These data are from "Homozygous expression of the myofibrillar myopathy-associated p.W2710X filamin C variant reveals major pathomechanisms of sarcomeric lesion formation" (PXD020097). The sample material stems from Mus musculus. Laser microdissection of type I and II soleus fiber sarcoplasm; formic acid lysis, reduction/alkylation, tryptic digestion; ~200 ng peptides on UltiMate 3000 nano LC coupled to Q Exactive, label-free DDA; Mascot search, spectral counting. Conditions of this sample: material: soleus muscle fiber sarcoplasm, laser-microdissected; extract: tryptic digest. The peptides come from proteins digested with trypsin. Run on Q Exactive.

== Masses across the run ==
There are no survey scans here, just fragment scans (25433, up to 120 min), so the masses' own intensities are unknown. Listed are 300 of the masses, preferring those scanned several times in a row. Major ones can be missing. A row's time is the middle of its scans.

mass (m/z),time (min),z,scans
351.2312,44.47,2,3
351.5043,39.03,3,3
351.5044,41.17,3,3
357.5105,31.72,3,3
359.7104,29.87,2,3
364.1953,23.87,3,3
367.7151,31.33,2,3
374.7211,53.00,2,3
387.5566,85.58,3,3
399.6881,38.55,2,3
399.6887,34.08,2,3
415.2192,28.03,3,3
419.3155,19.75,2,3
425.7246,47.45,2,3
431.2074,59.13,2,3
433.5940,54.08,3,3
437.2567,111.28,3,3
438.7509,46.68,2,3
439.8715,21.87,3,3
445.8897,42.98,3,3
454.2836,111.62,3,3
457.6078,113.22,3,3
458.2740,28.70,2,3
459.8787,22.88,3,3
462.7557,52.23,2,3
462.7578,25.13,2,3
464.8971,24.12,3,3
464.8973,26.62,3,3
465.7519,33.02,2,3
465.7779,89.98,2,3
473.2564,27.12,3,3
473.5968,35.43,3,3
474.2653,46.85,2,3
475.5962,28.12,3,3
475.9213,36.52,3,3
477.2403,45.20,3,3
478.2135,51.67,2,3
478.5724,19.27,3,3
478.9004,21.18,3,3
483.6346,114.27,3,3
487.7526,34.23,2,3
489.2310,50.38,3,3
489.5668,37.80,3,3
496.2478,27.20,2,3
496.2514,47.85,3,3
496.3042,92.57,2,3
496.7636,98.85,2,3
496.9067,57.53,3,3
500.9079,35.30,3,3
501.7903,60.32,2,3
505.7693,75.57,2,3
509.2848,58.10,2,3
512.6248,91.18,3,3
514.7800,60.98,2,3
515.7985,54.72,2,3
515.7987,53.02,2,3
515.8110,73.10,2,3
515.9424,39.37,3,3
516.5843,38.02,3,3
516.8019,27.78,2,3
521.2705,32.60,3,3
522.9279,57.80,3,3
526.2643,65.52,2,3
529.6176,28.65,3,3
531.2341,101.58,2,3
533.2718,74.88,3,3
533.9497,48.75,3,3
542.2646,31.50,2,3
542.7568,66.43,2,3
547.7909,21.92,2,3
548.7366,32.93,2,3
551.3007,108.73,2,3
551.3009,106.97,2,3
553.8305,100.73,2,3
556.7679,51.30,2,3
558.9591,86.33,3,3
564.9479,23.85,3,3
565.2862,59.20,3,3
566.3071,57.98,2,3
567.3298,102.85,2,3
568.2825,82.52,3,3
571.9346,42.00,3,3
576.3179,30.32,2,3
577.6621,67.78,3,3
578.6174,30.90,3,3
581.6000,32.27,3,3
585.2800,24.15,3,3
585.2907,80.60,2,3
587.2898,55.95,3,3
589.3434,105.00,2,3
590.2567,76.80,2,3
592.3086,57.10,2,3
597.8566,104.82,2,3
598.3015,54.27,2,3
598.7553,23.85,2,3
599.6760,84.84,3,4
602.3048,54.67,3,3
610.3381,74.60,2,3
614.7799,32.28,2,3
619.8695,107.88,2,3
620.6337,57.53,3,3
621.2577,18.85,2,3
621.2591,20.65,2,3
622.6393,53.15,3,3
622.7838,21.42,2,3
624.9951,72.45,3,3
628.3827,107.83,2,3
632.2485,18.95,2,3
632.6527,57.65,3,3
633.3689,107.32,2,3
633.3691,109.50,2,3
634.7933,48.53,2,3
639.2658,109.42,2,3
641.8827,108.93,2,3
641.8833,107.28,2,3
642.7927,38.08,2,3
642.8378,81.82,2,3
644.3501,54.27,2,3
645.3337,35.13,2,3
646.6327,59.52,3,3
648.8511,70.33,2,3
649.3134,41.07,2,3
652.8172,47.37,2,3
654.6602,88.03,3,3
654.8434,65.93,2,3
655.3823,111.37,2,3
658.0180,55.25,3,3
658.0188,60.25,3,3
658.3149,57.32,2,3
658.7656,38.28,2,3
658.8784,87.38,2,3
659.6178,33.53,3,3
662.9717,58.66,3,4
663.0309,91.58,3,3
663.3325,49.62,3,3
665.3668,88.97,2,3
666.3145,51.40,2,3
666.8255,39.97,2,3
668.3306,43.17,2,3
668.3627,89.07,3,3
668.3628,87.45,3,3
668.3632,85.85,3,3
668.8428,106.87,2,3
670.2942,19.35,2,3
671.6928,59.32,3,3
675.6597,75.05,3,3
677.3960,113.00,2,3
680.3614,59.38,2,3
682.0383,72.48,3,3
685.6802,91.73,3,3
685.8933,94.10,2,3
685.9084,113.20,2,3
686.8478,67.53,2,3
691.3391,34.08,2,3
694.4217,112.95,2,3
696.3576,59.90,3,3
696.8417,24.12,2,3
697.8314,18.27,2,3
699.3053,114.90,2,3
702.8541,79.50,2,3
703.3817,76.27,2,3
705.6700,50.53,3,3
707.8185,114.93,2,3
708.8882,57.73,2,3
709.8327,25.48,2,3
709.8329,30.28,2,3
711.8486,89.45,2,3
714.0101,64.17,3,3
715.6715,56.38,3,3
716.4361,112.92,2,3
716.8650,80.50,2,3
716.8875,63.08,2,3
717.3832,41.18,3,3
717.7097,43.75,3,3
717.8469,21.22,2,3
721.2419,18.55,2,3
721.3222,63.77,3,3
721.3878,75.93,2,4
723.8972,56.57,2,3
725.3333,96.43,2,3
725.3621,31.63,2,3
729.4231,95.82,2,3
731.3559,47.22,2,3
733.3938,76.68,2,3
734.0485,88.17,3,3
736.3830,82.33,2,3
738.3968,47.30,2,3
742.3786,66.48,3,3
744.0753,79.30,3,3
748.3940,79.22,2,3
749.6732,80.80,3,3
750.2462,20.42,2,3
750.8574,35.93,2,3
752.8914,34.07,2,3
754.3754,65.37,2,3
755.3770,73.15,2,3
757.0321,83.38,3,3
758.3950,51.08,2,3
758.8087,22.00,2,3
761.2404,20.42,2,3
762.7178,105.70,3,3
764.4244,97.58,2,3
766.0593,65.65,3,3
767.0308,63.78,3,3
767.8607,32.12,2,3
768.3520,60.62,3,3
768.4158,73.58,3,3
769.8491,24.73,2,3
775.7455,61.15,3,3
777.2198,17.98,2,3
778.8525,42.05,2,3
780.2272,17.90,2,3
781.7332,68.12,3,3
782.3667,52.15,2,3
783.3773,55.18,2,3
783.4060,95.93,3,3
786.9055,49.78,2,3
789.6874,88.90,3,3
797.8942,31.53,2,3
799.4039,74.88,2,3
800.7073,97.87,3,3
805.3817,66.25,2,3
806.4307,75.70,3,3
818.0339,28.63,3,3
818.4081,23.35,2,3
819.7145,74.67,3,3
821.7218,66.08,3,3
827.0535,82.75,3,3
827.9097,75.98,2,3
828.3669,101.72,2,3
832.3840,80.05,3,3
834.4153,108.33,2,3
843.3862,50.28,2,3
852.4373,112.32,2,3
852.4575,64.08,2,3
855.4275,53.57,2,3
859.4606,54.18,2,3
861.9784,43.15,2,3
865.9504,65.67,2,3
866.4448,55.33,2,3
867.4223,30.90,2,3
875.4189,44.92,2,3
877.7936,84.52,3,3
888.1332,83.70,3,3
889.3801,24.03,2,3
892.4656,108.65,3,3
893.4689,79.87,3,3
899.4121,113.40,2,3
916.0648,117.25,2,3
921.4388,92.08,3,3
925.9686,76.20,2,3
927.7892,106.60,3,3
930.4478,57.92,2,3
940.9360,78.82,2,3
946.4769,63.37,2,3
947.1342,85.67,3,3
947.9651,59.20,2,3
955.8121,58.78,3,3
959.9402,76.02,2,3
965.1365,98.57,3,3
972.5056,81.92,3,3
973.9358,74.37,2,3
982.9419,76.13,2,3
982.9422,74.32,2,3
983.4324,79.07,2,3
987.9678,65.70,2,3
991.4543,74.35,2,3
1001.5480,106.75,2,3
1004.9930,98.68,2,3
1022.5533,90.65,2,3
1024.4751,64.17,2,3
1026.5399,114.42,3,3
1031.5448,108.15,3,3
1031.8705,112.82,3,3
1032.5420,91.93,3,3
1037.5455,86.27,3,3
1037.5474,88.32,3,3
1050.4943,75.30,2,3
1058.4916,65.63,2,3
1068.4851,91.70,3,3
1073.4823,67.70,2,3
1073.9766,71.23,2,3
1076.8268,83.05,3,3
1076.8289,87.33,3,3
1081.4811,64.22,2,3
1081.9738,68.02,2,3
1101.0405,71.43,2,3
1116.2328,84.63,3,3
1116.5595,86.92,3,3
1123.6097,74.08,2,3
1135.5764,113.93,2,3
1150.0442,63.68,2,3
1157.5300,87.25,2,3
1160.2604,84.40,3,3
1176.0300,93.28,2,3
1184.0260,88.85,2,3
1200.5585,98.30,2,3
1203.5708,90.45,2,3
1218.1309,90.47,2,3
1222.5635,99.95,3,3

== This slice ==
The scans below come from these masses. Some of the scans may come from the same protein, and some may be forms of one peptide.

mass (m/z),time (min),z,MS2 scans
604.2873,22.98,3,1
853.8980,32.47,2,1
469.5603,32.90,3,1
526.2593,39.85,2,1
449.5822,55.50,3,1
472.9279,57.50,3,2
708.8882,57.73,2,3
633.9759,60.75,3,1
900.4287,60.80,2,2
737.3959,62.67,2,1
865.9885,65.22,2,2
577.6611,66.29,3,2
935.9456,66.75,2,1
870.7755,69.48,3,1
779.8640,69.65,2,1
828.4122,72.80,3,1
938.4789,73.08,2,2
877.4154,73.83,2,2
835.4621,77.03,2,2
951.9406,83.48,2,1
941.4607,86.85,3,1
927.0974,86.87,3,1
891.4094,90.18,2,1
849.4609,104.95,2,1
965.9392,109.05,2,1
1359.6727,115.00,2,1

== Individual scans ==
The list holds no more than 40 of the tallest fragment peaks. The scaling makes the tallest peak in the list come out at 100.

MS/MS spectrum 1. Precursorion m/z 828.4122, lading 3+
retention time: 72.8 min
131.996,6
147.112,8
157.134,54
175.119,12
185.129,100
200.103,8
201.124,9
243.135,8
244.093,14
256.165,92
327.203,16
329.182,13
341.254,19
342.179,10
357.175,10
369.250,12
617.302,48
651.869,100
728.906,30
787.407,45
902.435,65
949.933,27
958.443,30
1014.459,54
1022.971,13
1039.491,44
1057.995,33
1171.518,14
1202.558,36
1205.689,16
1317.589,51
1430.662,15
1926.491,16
Assignments: [(157.13, "a2+"), (175.12, "y1+"), (185.13, "b2+"), (200.10, "internal AQ"), (243.14, "internal EL"), (244.09, "internal NE"), (256.17, "b3+"), (327.20, "internal AAIA"), (341.25, "a4+"), (357.18, "internal ELN"), (369.25, "b4+"), (617.30, "y5+"), (787.41, "y7+"), (902.44, "y8+"), (949.93, "y16-NH3++"), (958.44, "y16++"), (1039.49, "y9+"), (1058.00, "y18++"), (1202.56, "y10+"), (1317.59, "y11+"), (1430.66, "y12+")]
Peptide: IAAIAQELNELDYHDAVNVNDR (almost certain)

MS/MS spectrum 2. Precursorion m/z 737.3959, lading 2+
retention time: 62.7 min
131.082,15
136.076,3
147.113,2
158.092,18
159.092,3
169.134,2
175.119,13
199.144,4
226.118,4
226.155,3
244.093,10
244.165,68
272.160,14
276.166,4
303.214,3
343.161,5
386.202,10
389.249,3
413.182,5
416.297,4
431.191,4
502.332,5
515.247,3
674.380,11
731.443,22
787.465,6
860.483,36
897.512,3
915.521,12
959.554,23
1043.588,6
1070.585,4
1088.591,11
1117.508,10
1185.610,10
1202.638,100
Assignments: [(131.08, "a1+"), (158.09, "y1-NH3+"), (175.12, "y1+"), (244.09, "internal NE"), (244.17, "a2+"), (272.16, "b2+"), (276.17, "y2+"), (343.16, "internal NEV"), (386.20, "b3+"), (389.25, "y3+"), (502.33, "y4+"), (515.25, "b4+"), (731.44, "y6+"), (860.48, "y7+"), (959.55, "y8+"), (1070.59, "y9-H2O+"), (1088.59, "y9+"), (1185.61, "y10-NH3+"), (1202.64, "y10+")]
Peptide: (+57.02)-TINEVETQILTR (about even)

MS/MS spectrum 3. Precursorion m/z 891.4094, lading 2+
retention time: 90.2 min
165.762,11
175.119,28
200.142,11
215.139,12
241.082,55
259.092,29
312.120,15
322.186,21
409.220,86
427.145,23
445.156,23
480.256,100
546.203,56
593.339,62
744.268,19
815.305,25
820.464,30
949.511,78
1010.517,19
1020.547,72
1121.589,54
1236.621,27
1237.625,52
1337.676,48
Assignments: [(175.12, "y1+"), (241.08, "b2-H2O+"), (259.09, "b2+"), (312.12, "b3-H2O+"), (322.19, "y2+"), (409.22, "y3+"), (427.15, "b4-H2O+"), (445.16, "b4+"), (480.26, "y4+"), (546.20, "b5+"), (593.34, "y5+"), (744.27, "b7-H2O+"), (815.31, "b8-H2O+"), (820.46, "y7+"), (949.51, "y8+"), (1020.55, "y9+"), (1121.59, "y10+"), (1236.62, "y11+"), (1337.68, "y12+")]
Peptide: (+27.99)-ETADTDTAEQVIASFR (more likely than not); alternatively ET(+27.99)ADTDTAEQVIASFR (less likely)

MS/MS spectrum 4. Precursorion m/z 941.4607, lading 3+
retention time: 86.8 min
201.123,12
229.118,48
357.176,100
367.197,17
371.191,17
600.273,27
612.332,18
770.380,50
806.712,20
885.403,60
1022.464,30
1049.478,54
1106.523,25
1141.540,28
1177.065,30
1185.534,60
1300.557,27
Assignments: [(201.12, "a2+"), (229.12, "b2+"), (357.18, "b3+"), (367.20, "internal AVN(-17.03)V"), (371.19, "internal EQI"), (600.27, "y5+"), (612.33, "b6+"), (770.38, "y7+"), (885.40, "y8+"), (1022.46, "y9+"), (1049.48, "y18++"), (1141.54, "y20++"), (1177.07, "y21++"), (1185.53, "y10+"), (1300.56, "y11+")]
Peptide: VEQIAAIAQELNELDYHDAVN(-17.03)VNDR (less likely); alternatively VEQIAAIAQELNELDYHDAVNVN(-17.03)DR (less likely)

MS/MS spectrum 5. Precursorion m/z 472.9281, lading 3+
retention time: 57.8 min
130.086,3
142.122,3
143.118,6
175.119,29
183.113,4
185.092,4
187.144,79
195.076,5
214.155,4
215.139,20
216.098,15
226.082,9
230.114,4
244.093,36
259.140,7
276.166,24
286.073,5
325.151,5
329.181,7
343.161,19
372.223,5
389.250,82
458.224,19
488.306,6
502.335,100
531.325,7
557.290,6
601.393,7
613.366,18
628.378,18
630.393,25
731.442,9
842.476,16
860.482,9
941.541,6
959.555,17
Assignments: [(175.12, "y1+"), (187.14, "a2+"), (215.14, "b2+"), (216.10, "internal NE-CO"), (226.08, "internal NE-H2O"), (230.11, "internal TQ"), (244.09, "internal NE"), (259.14, "y2-NH3+"), (276.17, "y2+"), (325.15, "internal NEV-H2O"), (329.18, "b3+"), (343.16, "internal NEV"), (372.22, "y3-NH3+"), (389.25, "y3+"), (458.22, "b4+"), (502.34, "y4+"), (557.29, "b5+"), (613.37, "y5-NH3+"), (630.39, "y5+"), (731.44, "y6+"), (842.48, "y7-H2O+"), (860.48, "y7+"), (941.54, "y8-H2O+"), (959.56, "y8+")]
Peptide: TINEVETQILTR (almost certain)

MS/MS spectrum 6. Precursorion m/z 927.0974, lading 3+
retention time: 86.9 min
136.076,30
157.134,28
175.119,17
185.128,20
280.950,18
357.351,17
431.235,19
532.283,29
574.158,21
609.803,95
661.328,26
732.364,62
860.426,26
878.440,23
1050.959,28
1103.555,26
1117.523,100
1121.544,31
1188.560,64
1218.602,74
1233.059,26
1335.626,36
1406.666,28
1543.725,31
Assignments: [(136.08, "imm. Y"), (157.13, "a2+"), (175.12, "y1+"), (185.13, "b2+"), (431.24, "y4+"), (532.28, "y5+"), (661.33, "y6+"), (732.36, "y7+"), (860.43, "y8+"), (1050.96, "y19++"), (1117.52, "y11+"), (1188.56, "y12+"), (1335.63, "y13+"), (1406.67, "y14+"), (1543.73, "y15+")]
Peptide: AIMTYVSC(+57.02)FYHAFAGAEQAETAANR (highly likely)

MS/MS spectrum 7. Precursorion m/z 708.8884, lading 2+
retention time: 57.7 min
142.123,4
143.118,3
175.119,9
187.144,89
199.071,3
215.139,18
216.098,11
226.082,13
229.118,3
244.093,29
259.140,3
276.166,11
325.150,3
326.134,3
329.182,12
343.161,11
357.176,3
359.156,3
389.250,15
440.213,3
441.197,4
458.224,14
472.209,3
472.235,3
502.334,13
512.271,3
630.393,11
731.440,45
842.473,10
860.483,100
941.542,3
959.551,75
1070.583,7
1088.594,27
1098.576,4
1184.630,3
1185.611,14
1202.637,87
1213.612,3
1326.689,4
Same neutral mass as scan 5, at another charge and at about the same time. Recurring here: scan 5's y1+, y2+, y3+, y4+, y5+, y6+, y7+ and y8+.
Assignments: [(175.12, "y1+"), (187.14, "a2+"), (215.14, "b2+"), (216.10, "internal NE-CO"), (226.08, "internal NE-H2O"), (229.12, "internal EV"), (244.09, "internal NE"), (259.14, "y2-NH3+"), (276.17, "y2+"), (325.15, "internal NEV-H2O"), (329.18, "b3+"), (343.16, "internal NEV"), (357.18, "internal INE"), (359.16, "internal ETQ"), (389.25, "y3+"), (440.21, "b4-H2O+"), (441.20, "b4-NH3+"), (458.22, "b4+"), (502.33, "y4+"), (630.39, "y5+"), (731.44, "y6+"), (842.47, "y7-H2O+"), (860.48, "y7+"), (941.54, "y8-H2O+"), (959.55, "y8+"), (1070.58, "y9-H2O+"), (1088.59, "y9+"), (1184.63, "y10-H2O+"), (1185.61, "y10-NH3+"), (1202.64, "y10+")]
Peptide: TINEVETQILTR (almost certain)

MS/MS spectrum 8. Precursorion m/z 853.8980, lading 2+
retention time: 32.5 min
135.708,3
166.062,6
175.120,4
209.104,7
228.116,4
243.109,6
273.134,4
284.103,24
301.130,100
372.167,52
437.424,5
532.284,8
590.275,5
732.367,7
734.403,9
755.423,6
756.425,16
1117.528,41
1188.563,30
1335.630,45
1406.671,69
Compared with scan 6, the neutral mass is about 1072.49 Da lighter. Shared peaks include that scan's y1+, y5+, y7+, y11+, y12+, y13+ and y14+.
Assignments: [(175.12, "y1+"), (209.10, "internal HA"), (273.13, "a2+"), (301.13, "b2+"), (372.17, "b3+"), (532.28, "y5+"), (590.28, "b5+"), (732.37, "y7+"), (1117.53, "y11+"), (1188.56, "y12+"), (1335.63, "y13+"), (1406.67, "y14+")]
Peptide: YHAFAGAEQAETAANR (highly likely)

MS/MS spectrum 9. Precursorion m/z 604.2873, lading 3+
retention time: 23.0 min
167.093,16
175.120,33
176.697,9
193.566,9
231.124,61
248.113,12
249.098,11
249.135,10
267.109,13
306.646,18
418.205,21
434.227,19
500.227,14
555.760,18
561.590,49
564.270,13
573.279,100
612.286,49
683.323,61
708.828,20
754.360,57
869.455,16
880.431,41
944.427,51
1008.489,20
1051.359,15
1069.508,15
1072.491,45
Assignments: [(175.12, "y1+"), (249.10, "internal HE-H2O"), (249.14, "b2-NH3+"), (267.11, "internal HE"), (306.65, "y4++"), (418.21, "y3+"), (434.23, "y7++"), (555.76, "b10-H2O++"), (561.59, "y14+++"), (612.29, "y4+"), (683.32, "y5+"), (708.83, "y12++"), (754.36, "y6+"), (1069.51, "y9+")]
Peptide: KHEAFESDLAAH(+57.02)QDR (more likely than not)

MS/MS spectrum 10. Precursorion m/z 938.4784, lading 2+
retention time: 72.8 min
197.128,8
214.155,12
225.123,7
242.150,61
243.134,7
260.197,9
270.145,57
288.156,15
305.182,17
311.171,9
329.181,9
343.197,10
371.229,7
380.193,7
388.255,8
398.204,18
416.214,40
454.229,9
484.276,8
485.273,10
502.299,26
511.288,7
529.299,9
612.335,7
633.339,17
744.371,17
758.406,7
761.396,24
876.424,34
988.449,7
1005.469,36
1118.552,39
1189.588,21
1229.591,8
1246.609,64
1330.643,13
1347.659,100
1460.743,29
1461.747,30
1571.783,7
Assignments: [(214.16, "internal IQ-CO"), (225.12, "internal LE-H2O"), (242.15, "internal IQ"), (243.13, "internal LE"), (260.20, "y2+"), (270.15, "b3-H2O+"), (288.16, "b3+"), (311.17, "internal SIQ-H2O"), (329.18, "internal SIQ"), (343.20, "internal QIT"), (371.23, "y3-NH3+"), (388.26, "y3+"), (398.20, "b4-H2O+"), (416.21, "b4+"), (485.27, "y4-NH3+"), (502.30, "y4+"), (511.29, "b5-H2O+"), (529.30, "b5+"), (612.34, "b6-H2O+"), (633.34, "y5+"), (744.37, "y6-NH3+"), (758.41, "b8+"), (761.40, "y6+"), (876.42, "y7+"), (988.45, "y8-NH3+"), (1005.47, "y8+"), (1118.55, "y9+"), (1189.59, "y10+"), (1229.59, "y11-NH3+"), (1246.61, "y11+"), (1330.64, "y12-NH3+"), (1347.66, "y12+"), (1460.74, "y13+"), (1461.75, "y13+ isotope"), (1571.78, "y14-NH3+")]
Peptide: SSIQITGALEDQMNQLK (almost certain)

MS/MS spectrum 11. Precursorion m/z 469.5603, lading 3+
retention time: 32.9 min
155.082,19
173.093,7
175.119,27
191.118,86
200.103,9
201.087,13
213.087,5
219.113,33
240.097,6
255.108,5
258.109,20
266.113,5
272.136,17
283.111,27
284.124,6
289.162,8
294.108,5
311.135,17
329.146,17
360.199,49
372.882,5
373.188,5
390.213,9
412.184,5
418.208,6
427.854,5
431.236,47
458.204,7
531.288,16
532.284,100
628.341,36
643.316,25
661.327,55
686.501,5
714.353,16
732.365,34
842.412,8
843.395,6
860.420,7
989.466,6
Compared with scan 8, this peptide measures about 300.12 Da lighter. Shared peaks include scan 8's y1+, y5+ and y7+.
Assignments: [(155.08, "internal TA-H2O"), (173.09, "internal TA"), (175.12, "y1+"), (191.12, "a2+"), (200.10, "internal QA"), (201.09, "internal AE"), (219.11, "b2+"), (240.10, "internal EQ-H2O"), (258.11, "internal EQ"), (289.16, "y2+"), (311.14, "internal AEQ-H2O"), (329.15, "internal AEQ"), (360.20, "y3+"), (390.21, "a5+"), (418.21, "b5+"), (431.24, "y4+"), (532.28, "y5+"), (643.32, "y6-H2O+"), (661.33, "y6+"), (714.35, "y7-H2O+"), (732.37, "y7+"), (842.41, "y8-H2O+"), (843.40, "y8-NH3+"), (860.42, "y8+"), (989.47, "y9+")]
Peptide: AFAGAEQAETAANR (almost certain)

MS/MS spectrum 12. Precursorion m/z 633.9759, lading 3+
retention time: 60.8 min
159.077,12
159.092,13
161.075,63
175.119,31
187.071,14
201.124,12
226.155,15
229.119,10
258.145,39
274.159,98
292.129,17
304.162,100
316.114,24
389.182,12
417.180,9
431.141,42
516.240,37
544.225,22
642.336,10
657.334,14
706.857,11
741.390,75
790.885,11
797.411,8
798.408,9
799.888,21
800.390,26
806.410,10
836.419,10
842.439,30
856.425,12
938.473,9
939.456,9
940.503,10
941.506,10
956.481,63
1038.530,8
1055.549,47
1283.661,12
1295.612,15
Assignments: [(159.08, "internal DA-CO"), (161.08, "a1+"), (175.12, "y1+"), (187.07, "internal DA"), (201.12, "internal LD-CO"), (226.16, "internal PK"), (229.12, "internal LD"), (274.16, "a2+"), (304.16, "y2+"), (316.11, "internal DAE"), (389.18, "a3+"), (417.18, "b3+"), (431.14, "internal DAED"), (516.24, "y4+"), (642.34, "y11++"), (706.86, "y12++"), (741.39, "y6+"), (790.89, "y14-H2O++"), (799.89, "y14++"), (800.39, "y14++ isotope"), (842.44, "y7+"), (856.43, "y15++"), (938.47, "y8-H2O+"), (939.46, "y8-NH3+"), (956.48, "y8+"), (1038.53, "y9-NH3+"), (1055.55, "y9+"), (1283.66, "y11+")]
Peptide: (+57.02)-MLDAEDIVNTPKPDER (highly likely)

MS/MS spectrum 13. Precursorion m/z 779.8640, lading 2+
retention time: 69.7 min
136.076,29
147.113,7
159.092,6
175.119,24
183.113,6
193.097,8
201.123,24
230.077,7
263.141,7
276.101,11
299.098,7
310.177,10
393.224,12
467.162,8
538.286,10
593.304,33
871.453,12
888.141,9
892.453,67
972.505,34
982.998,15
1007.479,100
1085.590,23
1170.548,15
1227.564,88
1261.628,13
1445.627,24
Assignments: [(136.08, "imm. Y"), (175.12, "y1+"), (183.11, "b2-H2O+"), (201.12, "b2+"), (276.10, "internal SMG"), (393.22, "y3+"), (467.16, "internal MGYD"), (593.30, "y5+"), (892.45, "y8+"), (1007.48, "y9+"), (1170.55, "y10+"), (1227.56, "y11+"), (1445.63, "y13+")]
Peptide: ISMGYDLGEAEFAR (almost certain)

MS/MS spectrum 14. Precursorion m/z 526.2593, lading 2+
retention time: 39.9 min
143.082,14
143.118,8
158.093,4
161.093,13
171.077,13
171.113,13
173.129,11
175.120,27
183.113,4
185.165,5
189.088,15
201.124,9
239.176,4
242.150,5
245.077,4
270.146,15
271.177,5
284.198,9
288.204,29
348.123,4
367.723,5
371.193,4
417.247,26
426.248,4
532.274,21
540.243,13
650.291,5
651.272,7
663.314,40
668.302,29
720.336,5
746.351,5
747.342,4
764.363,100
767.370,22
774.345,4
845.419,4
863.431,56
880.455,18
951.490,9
Assignments: [(158.09, "y1-NH3+"), (161.09, "a2+"), (171.08, "b2-H2O+"), (173.13, "internal TV-CO"), (175.12, "y1+"), (183.11, "internal TV-H2O"), (189.09, "b2+"), (201.12, "internal TV"), (245.08, "internal DE"), (270.15, "b3-H2O+"), (271.18, "y2-NH3+"), (288.20, "y2+"), (348.12, "internal TMD"), (371.19, "b4-H2O+"), (417.25, "y3+"), (532.27, "y4+"), (663.31, "y5+"), (746.35, "y6-H2O+"), (747.34, "y6-NH3+"), (764.36, "y6+"), (845.42, "y7-H2O+"), (863.43, "y7+")]
Peptide: STVTMDELR (almost certain)

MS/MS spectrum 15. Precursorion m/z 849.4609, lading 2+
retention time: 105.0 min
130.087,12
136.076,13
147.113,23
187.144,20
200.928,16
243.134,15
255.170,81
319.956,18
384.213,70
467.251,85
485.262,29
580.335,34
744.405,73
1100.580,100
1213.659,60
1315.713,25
Assignments: [(130.09, "y1-NH3+"), (147.11, "y1+"), (243.13, "internal LE"), (255.17, "b2+"), (384.21, "b3+"), (467.25, "b4-H2O+"), (485.26, "b4+"), (580.34, "b5-H2O+"), (744.41, "y6+"), (1100.58, "y9+"), (1213.66, "y10+")]
Peptide: (+27.99)-LLETIDQLHLEFAK (about even)

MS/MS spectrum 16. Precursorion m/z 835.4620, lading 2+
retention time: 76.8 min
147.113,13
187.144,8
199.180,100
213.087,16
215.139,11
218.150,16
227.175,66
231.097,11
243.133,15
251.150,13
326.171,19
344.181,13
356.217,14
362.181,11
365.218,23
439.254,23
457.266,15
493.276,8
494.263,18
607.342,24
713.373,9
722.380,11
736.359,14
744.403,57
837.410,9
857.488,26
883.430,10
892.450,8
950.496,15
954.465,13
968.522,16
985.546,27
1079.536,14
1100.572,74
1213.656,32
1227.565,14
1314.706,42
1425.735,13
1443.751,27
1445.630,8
Assignments: [(147.11, "y1+"), (187.14, "internal TI-CO"), (199.18, "a2+"), (213.09, "internal ET-H2O"), (215.14, "internal TI"), (218.15, "y2+"), (227.18, "b2+"), (231.10, "internal ET"), (243.13, "internal LE"), (251.15, "internal LH"), (326.17, "internal LET-H2O"), (344.18, "internal LET"), (356.22, "b3+"), (365.22, "y3+"), (439.25, "b4-H2O+"), (457.27, "b4+"), (493.28, "y8++"), (494.26, "y4+"), (607.34, "y5+"), (713.37, "y12-H2O++"), (722.38, "y12++"), (744.40, "y6+"), (857.49, "y7+"), (968.52, "y8-NH3+"), (985.55, "y8+"), (1100.57, "y9+"), (1213.66, "y10+"), (1314.71, "y11+"), (1425.74, "y12-H2O+"), (1443.75, "y12+")]
Peptide: LLETIDQLHLEFAK (almost certain)

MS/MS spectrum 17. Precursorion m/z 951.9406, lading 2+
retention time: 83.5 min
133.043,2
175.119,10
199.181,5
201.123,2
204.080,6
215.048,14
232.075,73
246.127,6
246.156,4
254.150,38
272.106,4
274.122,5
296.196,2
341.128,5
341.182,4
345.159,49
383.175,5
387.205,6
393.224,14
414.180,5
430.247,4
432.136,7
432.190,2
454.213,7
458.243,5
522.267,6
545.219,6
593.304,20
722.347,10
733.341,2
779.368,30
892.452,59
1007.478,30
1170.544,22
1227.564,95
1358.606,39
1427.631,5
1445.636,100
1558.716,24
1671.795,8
Relative to scan 13, this peptide measures about 344.15 Da heavier. The peaks in common include that scan's y1+, y3+, y5+, y8+, y9+, y10+, y11+ and y13+.
Assignments: [(133.04, "imm. C(cam)"), (175.12, "y1+"), (201.12, "internal IS"), (204.08, "a2+"), (232.08, "b2+"), (246.13, "internal C(+57.02)L-CO"), (246.16, "y2+"), (274.12, "internal C(+57.02)L"), (345.16, "b3+"), (387.21, "internal C(+57.02)LI"), (393.22, "y3+"), (430.25, "a4+"), (458.24, "b4+"), (522.27, "y4+"), (593.30, "y5+"), (722.35, "y6+"), (733.34, "b7+"), (779.37, "y7+"), (892.45, "y8+"), (1007.48, "y9+"), (1170.54, "y10+"), (1227.56, "y11+"), (1358.61, "y12+"), (1427.63, "y13-H2O+"), (1445.64, "y13+"), (1558.72, "y14+"), (1671.80, "y15+")]
Peptide: AC(+57.02)LISMGYDLGEAEFAR (almost certain)

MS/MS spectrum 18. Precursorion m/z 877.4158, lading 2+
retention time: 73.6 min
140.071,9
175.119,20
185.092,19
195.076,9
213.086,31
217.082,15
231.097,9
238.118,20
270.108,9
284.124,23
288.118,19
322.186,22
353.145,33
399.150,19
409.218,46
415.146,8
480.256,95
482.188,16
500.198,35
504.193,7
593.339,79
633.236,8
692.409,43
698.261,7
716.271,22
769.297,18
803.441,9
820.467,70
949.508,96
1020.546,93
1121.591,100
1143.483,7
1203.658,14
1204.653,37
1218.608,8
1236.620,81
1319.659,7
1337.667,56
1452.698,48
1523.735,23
Assignments: [(175.12, "y1+"), (213.09, "b2-H2O+"), (217.08, "internal DT"), (231.10, "b2+"), (270.11, "internal TAD-H2O"), (284.12, "b3-H2O+"), (288.12, "internal TAD"), (322.19, "y2+"), (399.15, "b4-H2O+"), (409.22, "y3+"), (480.26, "y4+"), (500.20, "b5-H2O+"), (593.34, "y5+"), (633.24, "b6+"), (692.41, "y6+"), (716.27, "b7-H2O+"), (803.44, "y7-NH3+"), (820.47, "y7+"), (949.51, "y8+"), (1020.55, "y9+"), (1121.59, "y10+"), (1143.48, "b11-H2O+"), (1218.61, "y11-H2O+"), (1236.62, "y11+"), (1319.66, "y12-H2O+"), (1337.67, "y12+"), (1452.70, "y13+"), (1523.74, "y14+")]
Peptide: ETADTDTAEQVIASFR (almost certain)

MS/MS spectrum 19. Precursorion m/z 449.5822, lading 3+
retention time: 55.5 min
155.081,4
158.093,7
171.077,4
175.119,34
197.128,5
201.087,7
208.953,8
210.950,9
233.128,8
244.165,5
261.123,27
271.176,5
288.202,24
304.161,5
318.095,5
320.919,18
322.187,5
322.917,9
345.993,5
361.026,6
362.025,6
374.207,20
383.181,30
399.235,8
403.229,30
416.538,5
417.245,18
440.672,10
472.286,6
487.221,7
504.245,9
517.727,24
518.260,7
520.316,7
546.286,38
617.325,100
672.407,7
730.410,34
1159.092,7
Assignments: [(158.09, "y1-NH3+"), (175.12, "y1+"), (201.09, "internal AE"), (233.13, "internal PY-CO"), (261.12, "internal PY"), (271.18, "y2-NH3+"), (288.20, "y2+"), (374.21, "internal PYI"), (399.24, "y3-H2O+"), (417.25, "y3+"), (487.22, "b4-NH3+"), (504.25, "b4+"), (546.29, "y4+"), (617.33, "b5+"), (730.41, "b6+")]
Peptide: DKPYILAEELR (almost certain)

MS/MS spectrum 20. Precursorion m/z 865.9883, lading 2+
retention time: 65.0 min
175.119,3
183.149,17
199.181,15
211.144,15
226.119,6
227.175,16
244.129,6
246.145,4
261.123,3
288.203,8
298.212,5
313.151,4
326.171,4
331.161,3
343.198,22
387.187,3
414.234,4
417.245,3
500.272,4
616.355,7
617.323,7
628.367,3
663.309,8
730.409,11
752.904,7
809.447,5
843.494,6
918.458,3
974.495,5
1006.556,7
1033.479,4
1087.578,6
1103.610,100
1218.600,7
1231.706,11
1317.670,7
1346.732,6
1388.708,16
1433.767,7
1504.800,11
Relative to scan 19, the neutral mass is about 384.24 Da heavier. Shared peaks include that scan's y1+, y2+ and y3+.
Assignments: [(175.12, "y1+"), (199.18, "a2+"), (227.18, "b2+"), (244.13, "internal DK"), (261.12, "internal PY"), (288.20, "y2+"), (298.21, "b3+"), (313.15, "internal SDK-H2O"), (331.16, "internal SDK"), (387.19, "internal LASD"), (417.25, "y3+"), (500.27, "b5+"), (616.36, "y10++"), (617.32, "y5+"), (628.37, "b6+"), (730.41, "y6+"), (752.90, "y13++"), (809.45, "y14++"), (843.49, "y7+"), (1006.56, "y8+"), (1103.61, "y9+"), (1231.71, "y10+"), (1346.73, "y11+"), (1433.77, "y12+"), (1504.80, "y13+")]
Peptide: ILASDKPYILAEELR (almost certain)

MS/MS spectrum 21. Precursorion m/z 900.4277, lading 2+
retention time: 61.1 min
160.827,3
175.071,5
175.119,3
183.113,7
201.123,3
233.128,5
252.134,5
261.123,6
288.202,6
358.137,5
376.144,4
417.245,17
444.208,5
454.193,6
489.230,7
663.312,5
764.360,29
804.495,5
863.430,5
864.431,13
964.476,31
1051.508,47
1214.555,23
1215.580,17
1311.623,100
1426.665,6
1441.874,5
Against scan 14, the neutral mass is about 748.34 Da heavier. Shared peaks include scan 14's y1+, y2+, y3+, y5+, y6+ and y7+.
Assignments: [(175.07, "internal SS"), (175.12, "y1+"), (183.11, "b2-H2O+"), (201.12, "b2+"), (233.13, "internal PY-CO"), (261.12, "internal PY"), (288.20, "y2+"), (376.14, "internal SSSN"), (417.25, "y3+"), (489.23, "b5+"), (663.31, "y5+"), (764.36, "y6+"), (863.43, "y7+"), (964.48, "y8+"), (1051.51, "y9+"), (1311.62, "y11+")]
Peptide: ISSSNPYSTVTMDELR (almost certain)

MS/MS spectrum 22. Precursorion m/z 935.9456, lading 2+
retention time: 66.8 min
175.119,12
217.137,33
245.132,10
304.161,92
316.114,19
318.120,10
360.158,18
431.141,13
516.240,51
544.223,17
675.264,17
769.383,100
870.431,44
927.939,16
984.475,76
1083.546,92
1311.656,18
Relative to scan 12, the neutral mass is about 29.03 Da lighter. The peaks in common include scan 12's y1+, y2+ and y4+.
Assignments: [(175.12, "y1+"), (217.14, "a2+"), (245.13, "b2+"), (304.16, "y2+"), (316.11, "internal DAE"), (360.16, "b3+"), (431.14, "internal DAED"), (516.24, "y4+"), (675.26, "b6+"), (769.38, "y6+"), (870.43, "y7+"), (984.48, "y8+"), (1083.55, "y9+"), (1311.66, "y11+")]
Peptide: MLDAEDIVNTPK(+27.99)PDER (highly likely)

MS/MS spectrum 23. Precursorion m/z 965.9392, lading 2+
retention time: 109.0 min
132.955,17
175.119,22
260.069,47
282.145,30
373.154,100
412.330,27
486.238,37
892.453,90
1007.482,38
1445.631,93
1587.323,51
Assignments: [(175.12, "y1+"), (260.07, "b2+"), (373.15, "b3+"), (486.24, "b4+"), (892.45, "y8+"), (1007.48, "y9+"), (1445.63, "y13+")]
Peptide: (+27.99)-AC(+57.02)LISMGYDLGEAEFAR (about even)

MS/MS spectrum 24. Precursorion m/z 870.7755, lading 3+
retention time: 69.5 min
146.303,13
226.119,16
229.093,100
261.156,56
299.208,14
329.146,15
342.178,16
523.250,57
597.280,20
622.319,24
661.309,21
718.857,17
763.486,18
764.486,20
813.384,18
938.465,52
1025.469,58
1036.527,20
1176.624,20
Assignments: [(229.09, "b2+"), (261.16, "y2+"), (329.15, "internal QEA"), (342.18, "b3+"), (523.25, "y4+"), (597.28, "b10++"), (622.32, "y5+"), (661.31, "b11++"), (938.47, "b16++"), (1176.62, "y10+")]
Peptide: NNIDKLEGDH(+57.02)QLIQEALVFDNK (less likely); alternatively NNIDKLE(+57.02)GDHQLIQEALVFDNK (less likely)

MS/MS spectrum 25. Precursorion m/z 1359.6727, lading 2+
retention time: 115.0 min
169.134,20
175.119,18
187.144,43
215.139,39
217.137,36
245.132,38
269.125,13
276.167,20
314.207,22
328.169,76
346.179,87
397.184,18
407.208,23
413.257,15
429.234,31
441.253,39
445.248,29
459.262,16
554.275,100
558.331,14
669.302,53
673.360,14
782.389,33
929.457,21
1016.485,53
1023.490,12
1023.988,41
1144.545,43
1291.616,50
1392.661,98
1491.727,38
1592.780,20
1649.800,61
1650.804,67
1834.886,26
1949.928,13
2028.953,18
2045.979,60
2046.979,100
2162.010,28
Assignments: [(175.12, "y1+"), (187.14, "internal TL-CO"), (215.14, "internal TL"), (217.14, "a2+"), (245.13, "b2+"), (269.13, "internal PNG"), (276.17, "y2+"), (314.21, "internal TLV"), (328.17, "b3-H2O+"), (346.18, "b3+"), (397.18, "internal PNGQ"), (407.21, "y3+"), (429.23, "internal TLVD"), (441.25, "b4-H2O+"), (445.25, "internal MTLV"), (459.26, "b4+"), (554.28, "y4+"), (558.33, "b5+"), (669.30, "y5+"), (673.36, "b6+"), (782.39, "y6+"), (929.46, "y7+"), (1016.49, "y8+"), (1023.49, "y18++"), (1144.55, "y9+"), (1291.62, "y10+"), (1392.66, "y11+"), (1491.73, "y12+"), (1592.78, "y13+"), (1649.80, "y14+"), (1650.80, "y14+ isotope"), (1834.89, "y16+"), (2028.95, "y18-NH3+"), (2045.98, "y18+"), (2046.98, "y18+ isotope")]
Peptide: IMTLVDPNGQGTVTFQSFIDFMTR (almost certain)

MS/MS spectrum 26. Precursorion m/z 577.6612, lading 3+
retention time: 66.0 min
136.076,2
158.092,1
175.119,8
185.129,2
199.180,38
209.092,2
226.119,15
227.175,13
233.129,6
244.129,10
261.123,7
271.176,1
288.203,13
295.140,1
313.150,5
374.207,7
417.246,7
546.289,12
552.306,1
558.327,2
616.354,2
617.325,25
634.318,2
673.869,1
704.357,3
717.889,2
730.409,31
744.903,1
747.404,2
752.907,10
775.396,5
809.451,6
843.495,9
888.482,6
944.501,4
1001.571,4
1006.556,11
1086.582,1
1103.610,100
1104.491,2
Same neutral mass as scan 20, at another charge. The peaks in common include scan 20's y5+, y6+, y7+, y8+, y9+, y10++, y13++ and y14++.
Assignments: [(136.08, "imm. Y"), (158.09, "y1-NH3+"), (175.12, "y1+"), (185.13, "internal LA"), (199.18, "a2+"), (227.18, "b2+"), (233.13, "internal PY-CO"), (244.13, "internal DK"), (261.12, "internal PY"), (271.18, "y2-NH3+"), (288.20, "y2+"), (374.21, "internal PYI"), (417.25, "y3+"), (546.29, "y4+"), (552.31, "y9++"), (558.33, "internal PYILA"), (616.35, "y10++"), (617.33, "y5+"), (673.87, "y11++"), (730.41, "y6+"), (752.91, "y13++"), (809.45, "y14++"), (843.50, "y7+"), (888.48, "b8+"), (1001.57, "b9+"), (1006.56, "y8+"), (1086.58, "y9-NH3+"), (1103.61, "y9+")]
Peptide: ILASDKPYILAEELR (almost certain)

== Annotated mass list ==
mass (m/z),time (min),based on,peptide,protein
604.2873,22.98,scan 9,KHEAFESDLAAH(+57.02)QDR (uncertain),"Actn2 (or a close relative), if the peptide is right"
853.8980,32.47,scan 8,YHAFAGAEQAETAANR,Actn2 (or a close relative)
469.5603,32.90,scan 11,AFAGAEQAETAANR,Actn2 (or a close relative)
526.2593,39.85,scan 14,STVTMDELR,Actn2
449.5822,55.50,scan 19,DKPYILAEELR,Actn2
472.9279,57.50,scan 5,TINEVETQILTR,Actn2
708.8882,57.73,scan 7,TINEVETQILTR,Actn2
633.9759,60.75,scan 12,(+57.02)-MLDAEDIVNTPKPDER,Actn2
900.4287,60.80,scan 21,ISSSNPYSTVTMDELR,Actn2
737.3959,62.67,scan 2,(+57.02)-TINEVETQILTR (only a guess),"Actn2, if the peptide is right"
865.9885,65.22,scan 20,ILASDKPYILAEELR,Actn2
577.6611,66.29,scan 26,ILASDKPYILAEELR,Actn2
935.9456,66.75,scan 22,MLDAEDIVNTPK(+27.99)PDER,Actn2
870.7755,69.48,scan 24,NNIDKLEGDH(+57.02)QLIQEALVFDNK (only a guess),"Actn2, if the peptide is right"
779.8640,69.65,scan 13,ISMGYDLGEAEFAR,Actn2
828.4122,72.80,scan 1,IAAIAQELNELDYHDAVNVNDR,Actn2
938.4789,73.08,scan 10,SSIQITGALEDQMNQLK,Actn2
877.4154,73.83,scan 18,ETADTDTAEQVIASFR,Actn2
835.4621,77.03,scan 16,LLETIDQLHLEFAK,Actn2
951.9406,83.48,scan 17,AC(+57.02)LISMGYDLGEAEFAR,Actn2
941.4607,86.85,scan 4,VEQIAAIAQELNELDYHDAVN(-17.03)VNDR (only a guess),"Actn2, if the peptide is right"
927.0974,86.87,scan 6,AIMTYVSC(+57.02)FYHAFAGAEQAETAANR,Actn2 (or a close relative)
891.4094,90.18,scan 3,(+27.99)-ETADTDTAEQVIASFR (site uncertain),Actn2
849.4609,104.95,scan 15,(+27.99)-LLETIDQLHLEFAK (only a guess),"Actn2, if the peptide is right"
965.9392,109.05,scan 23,(+27.99)-AC(+57.02)LISMGYDLGEAEFAR (only a guess),"Actn2, if the peptide is right"
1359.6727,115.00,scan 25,IMTLVDPNGQGTVTFQSFIDFMTR,Actn2

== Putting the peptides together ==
- Scans 1, 3, 5, 6, 7, 8, 10, 11, 12, 13, 14, 16, 17, 18, 19, 20, 21, 22, 25 and 26: 16 peptides of Alpha-actinin-2 (Actn2, Q9JI91). These scans cover residues 228-268, 461-482, 510-523, 593-608, 663-679, 734-745 and 780-851 of its 894 residues. 3 of the peptides could also come from a close relative. Scans 2, 4, 9, 15, 23 and 24 may belong here too.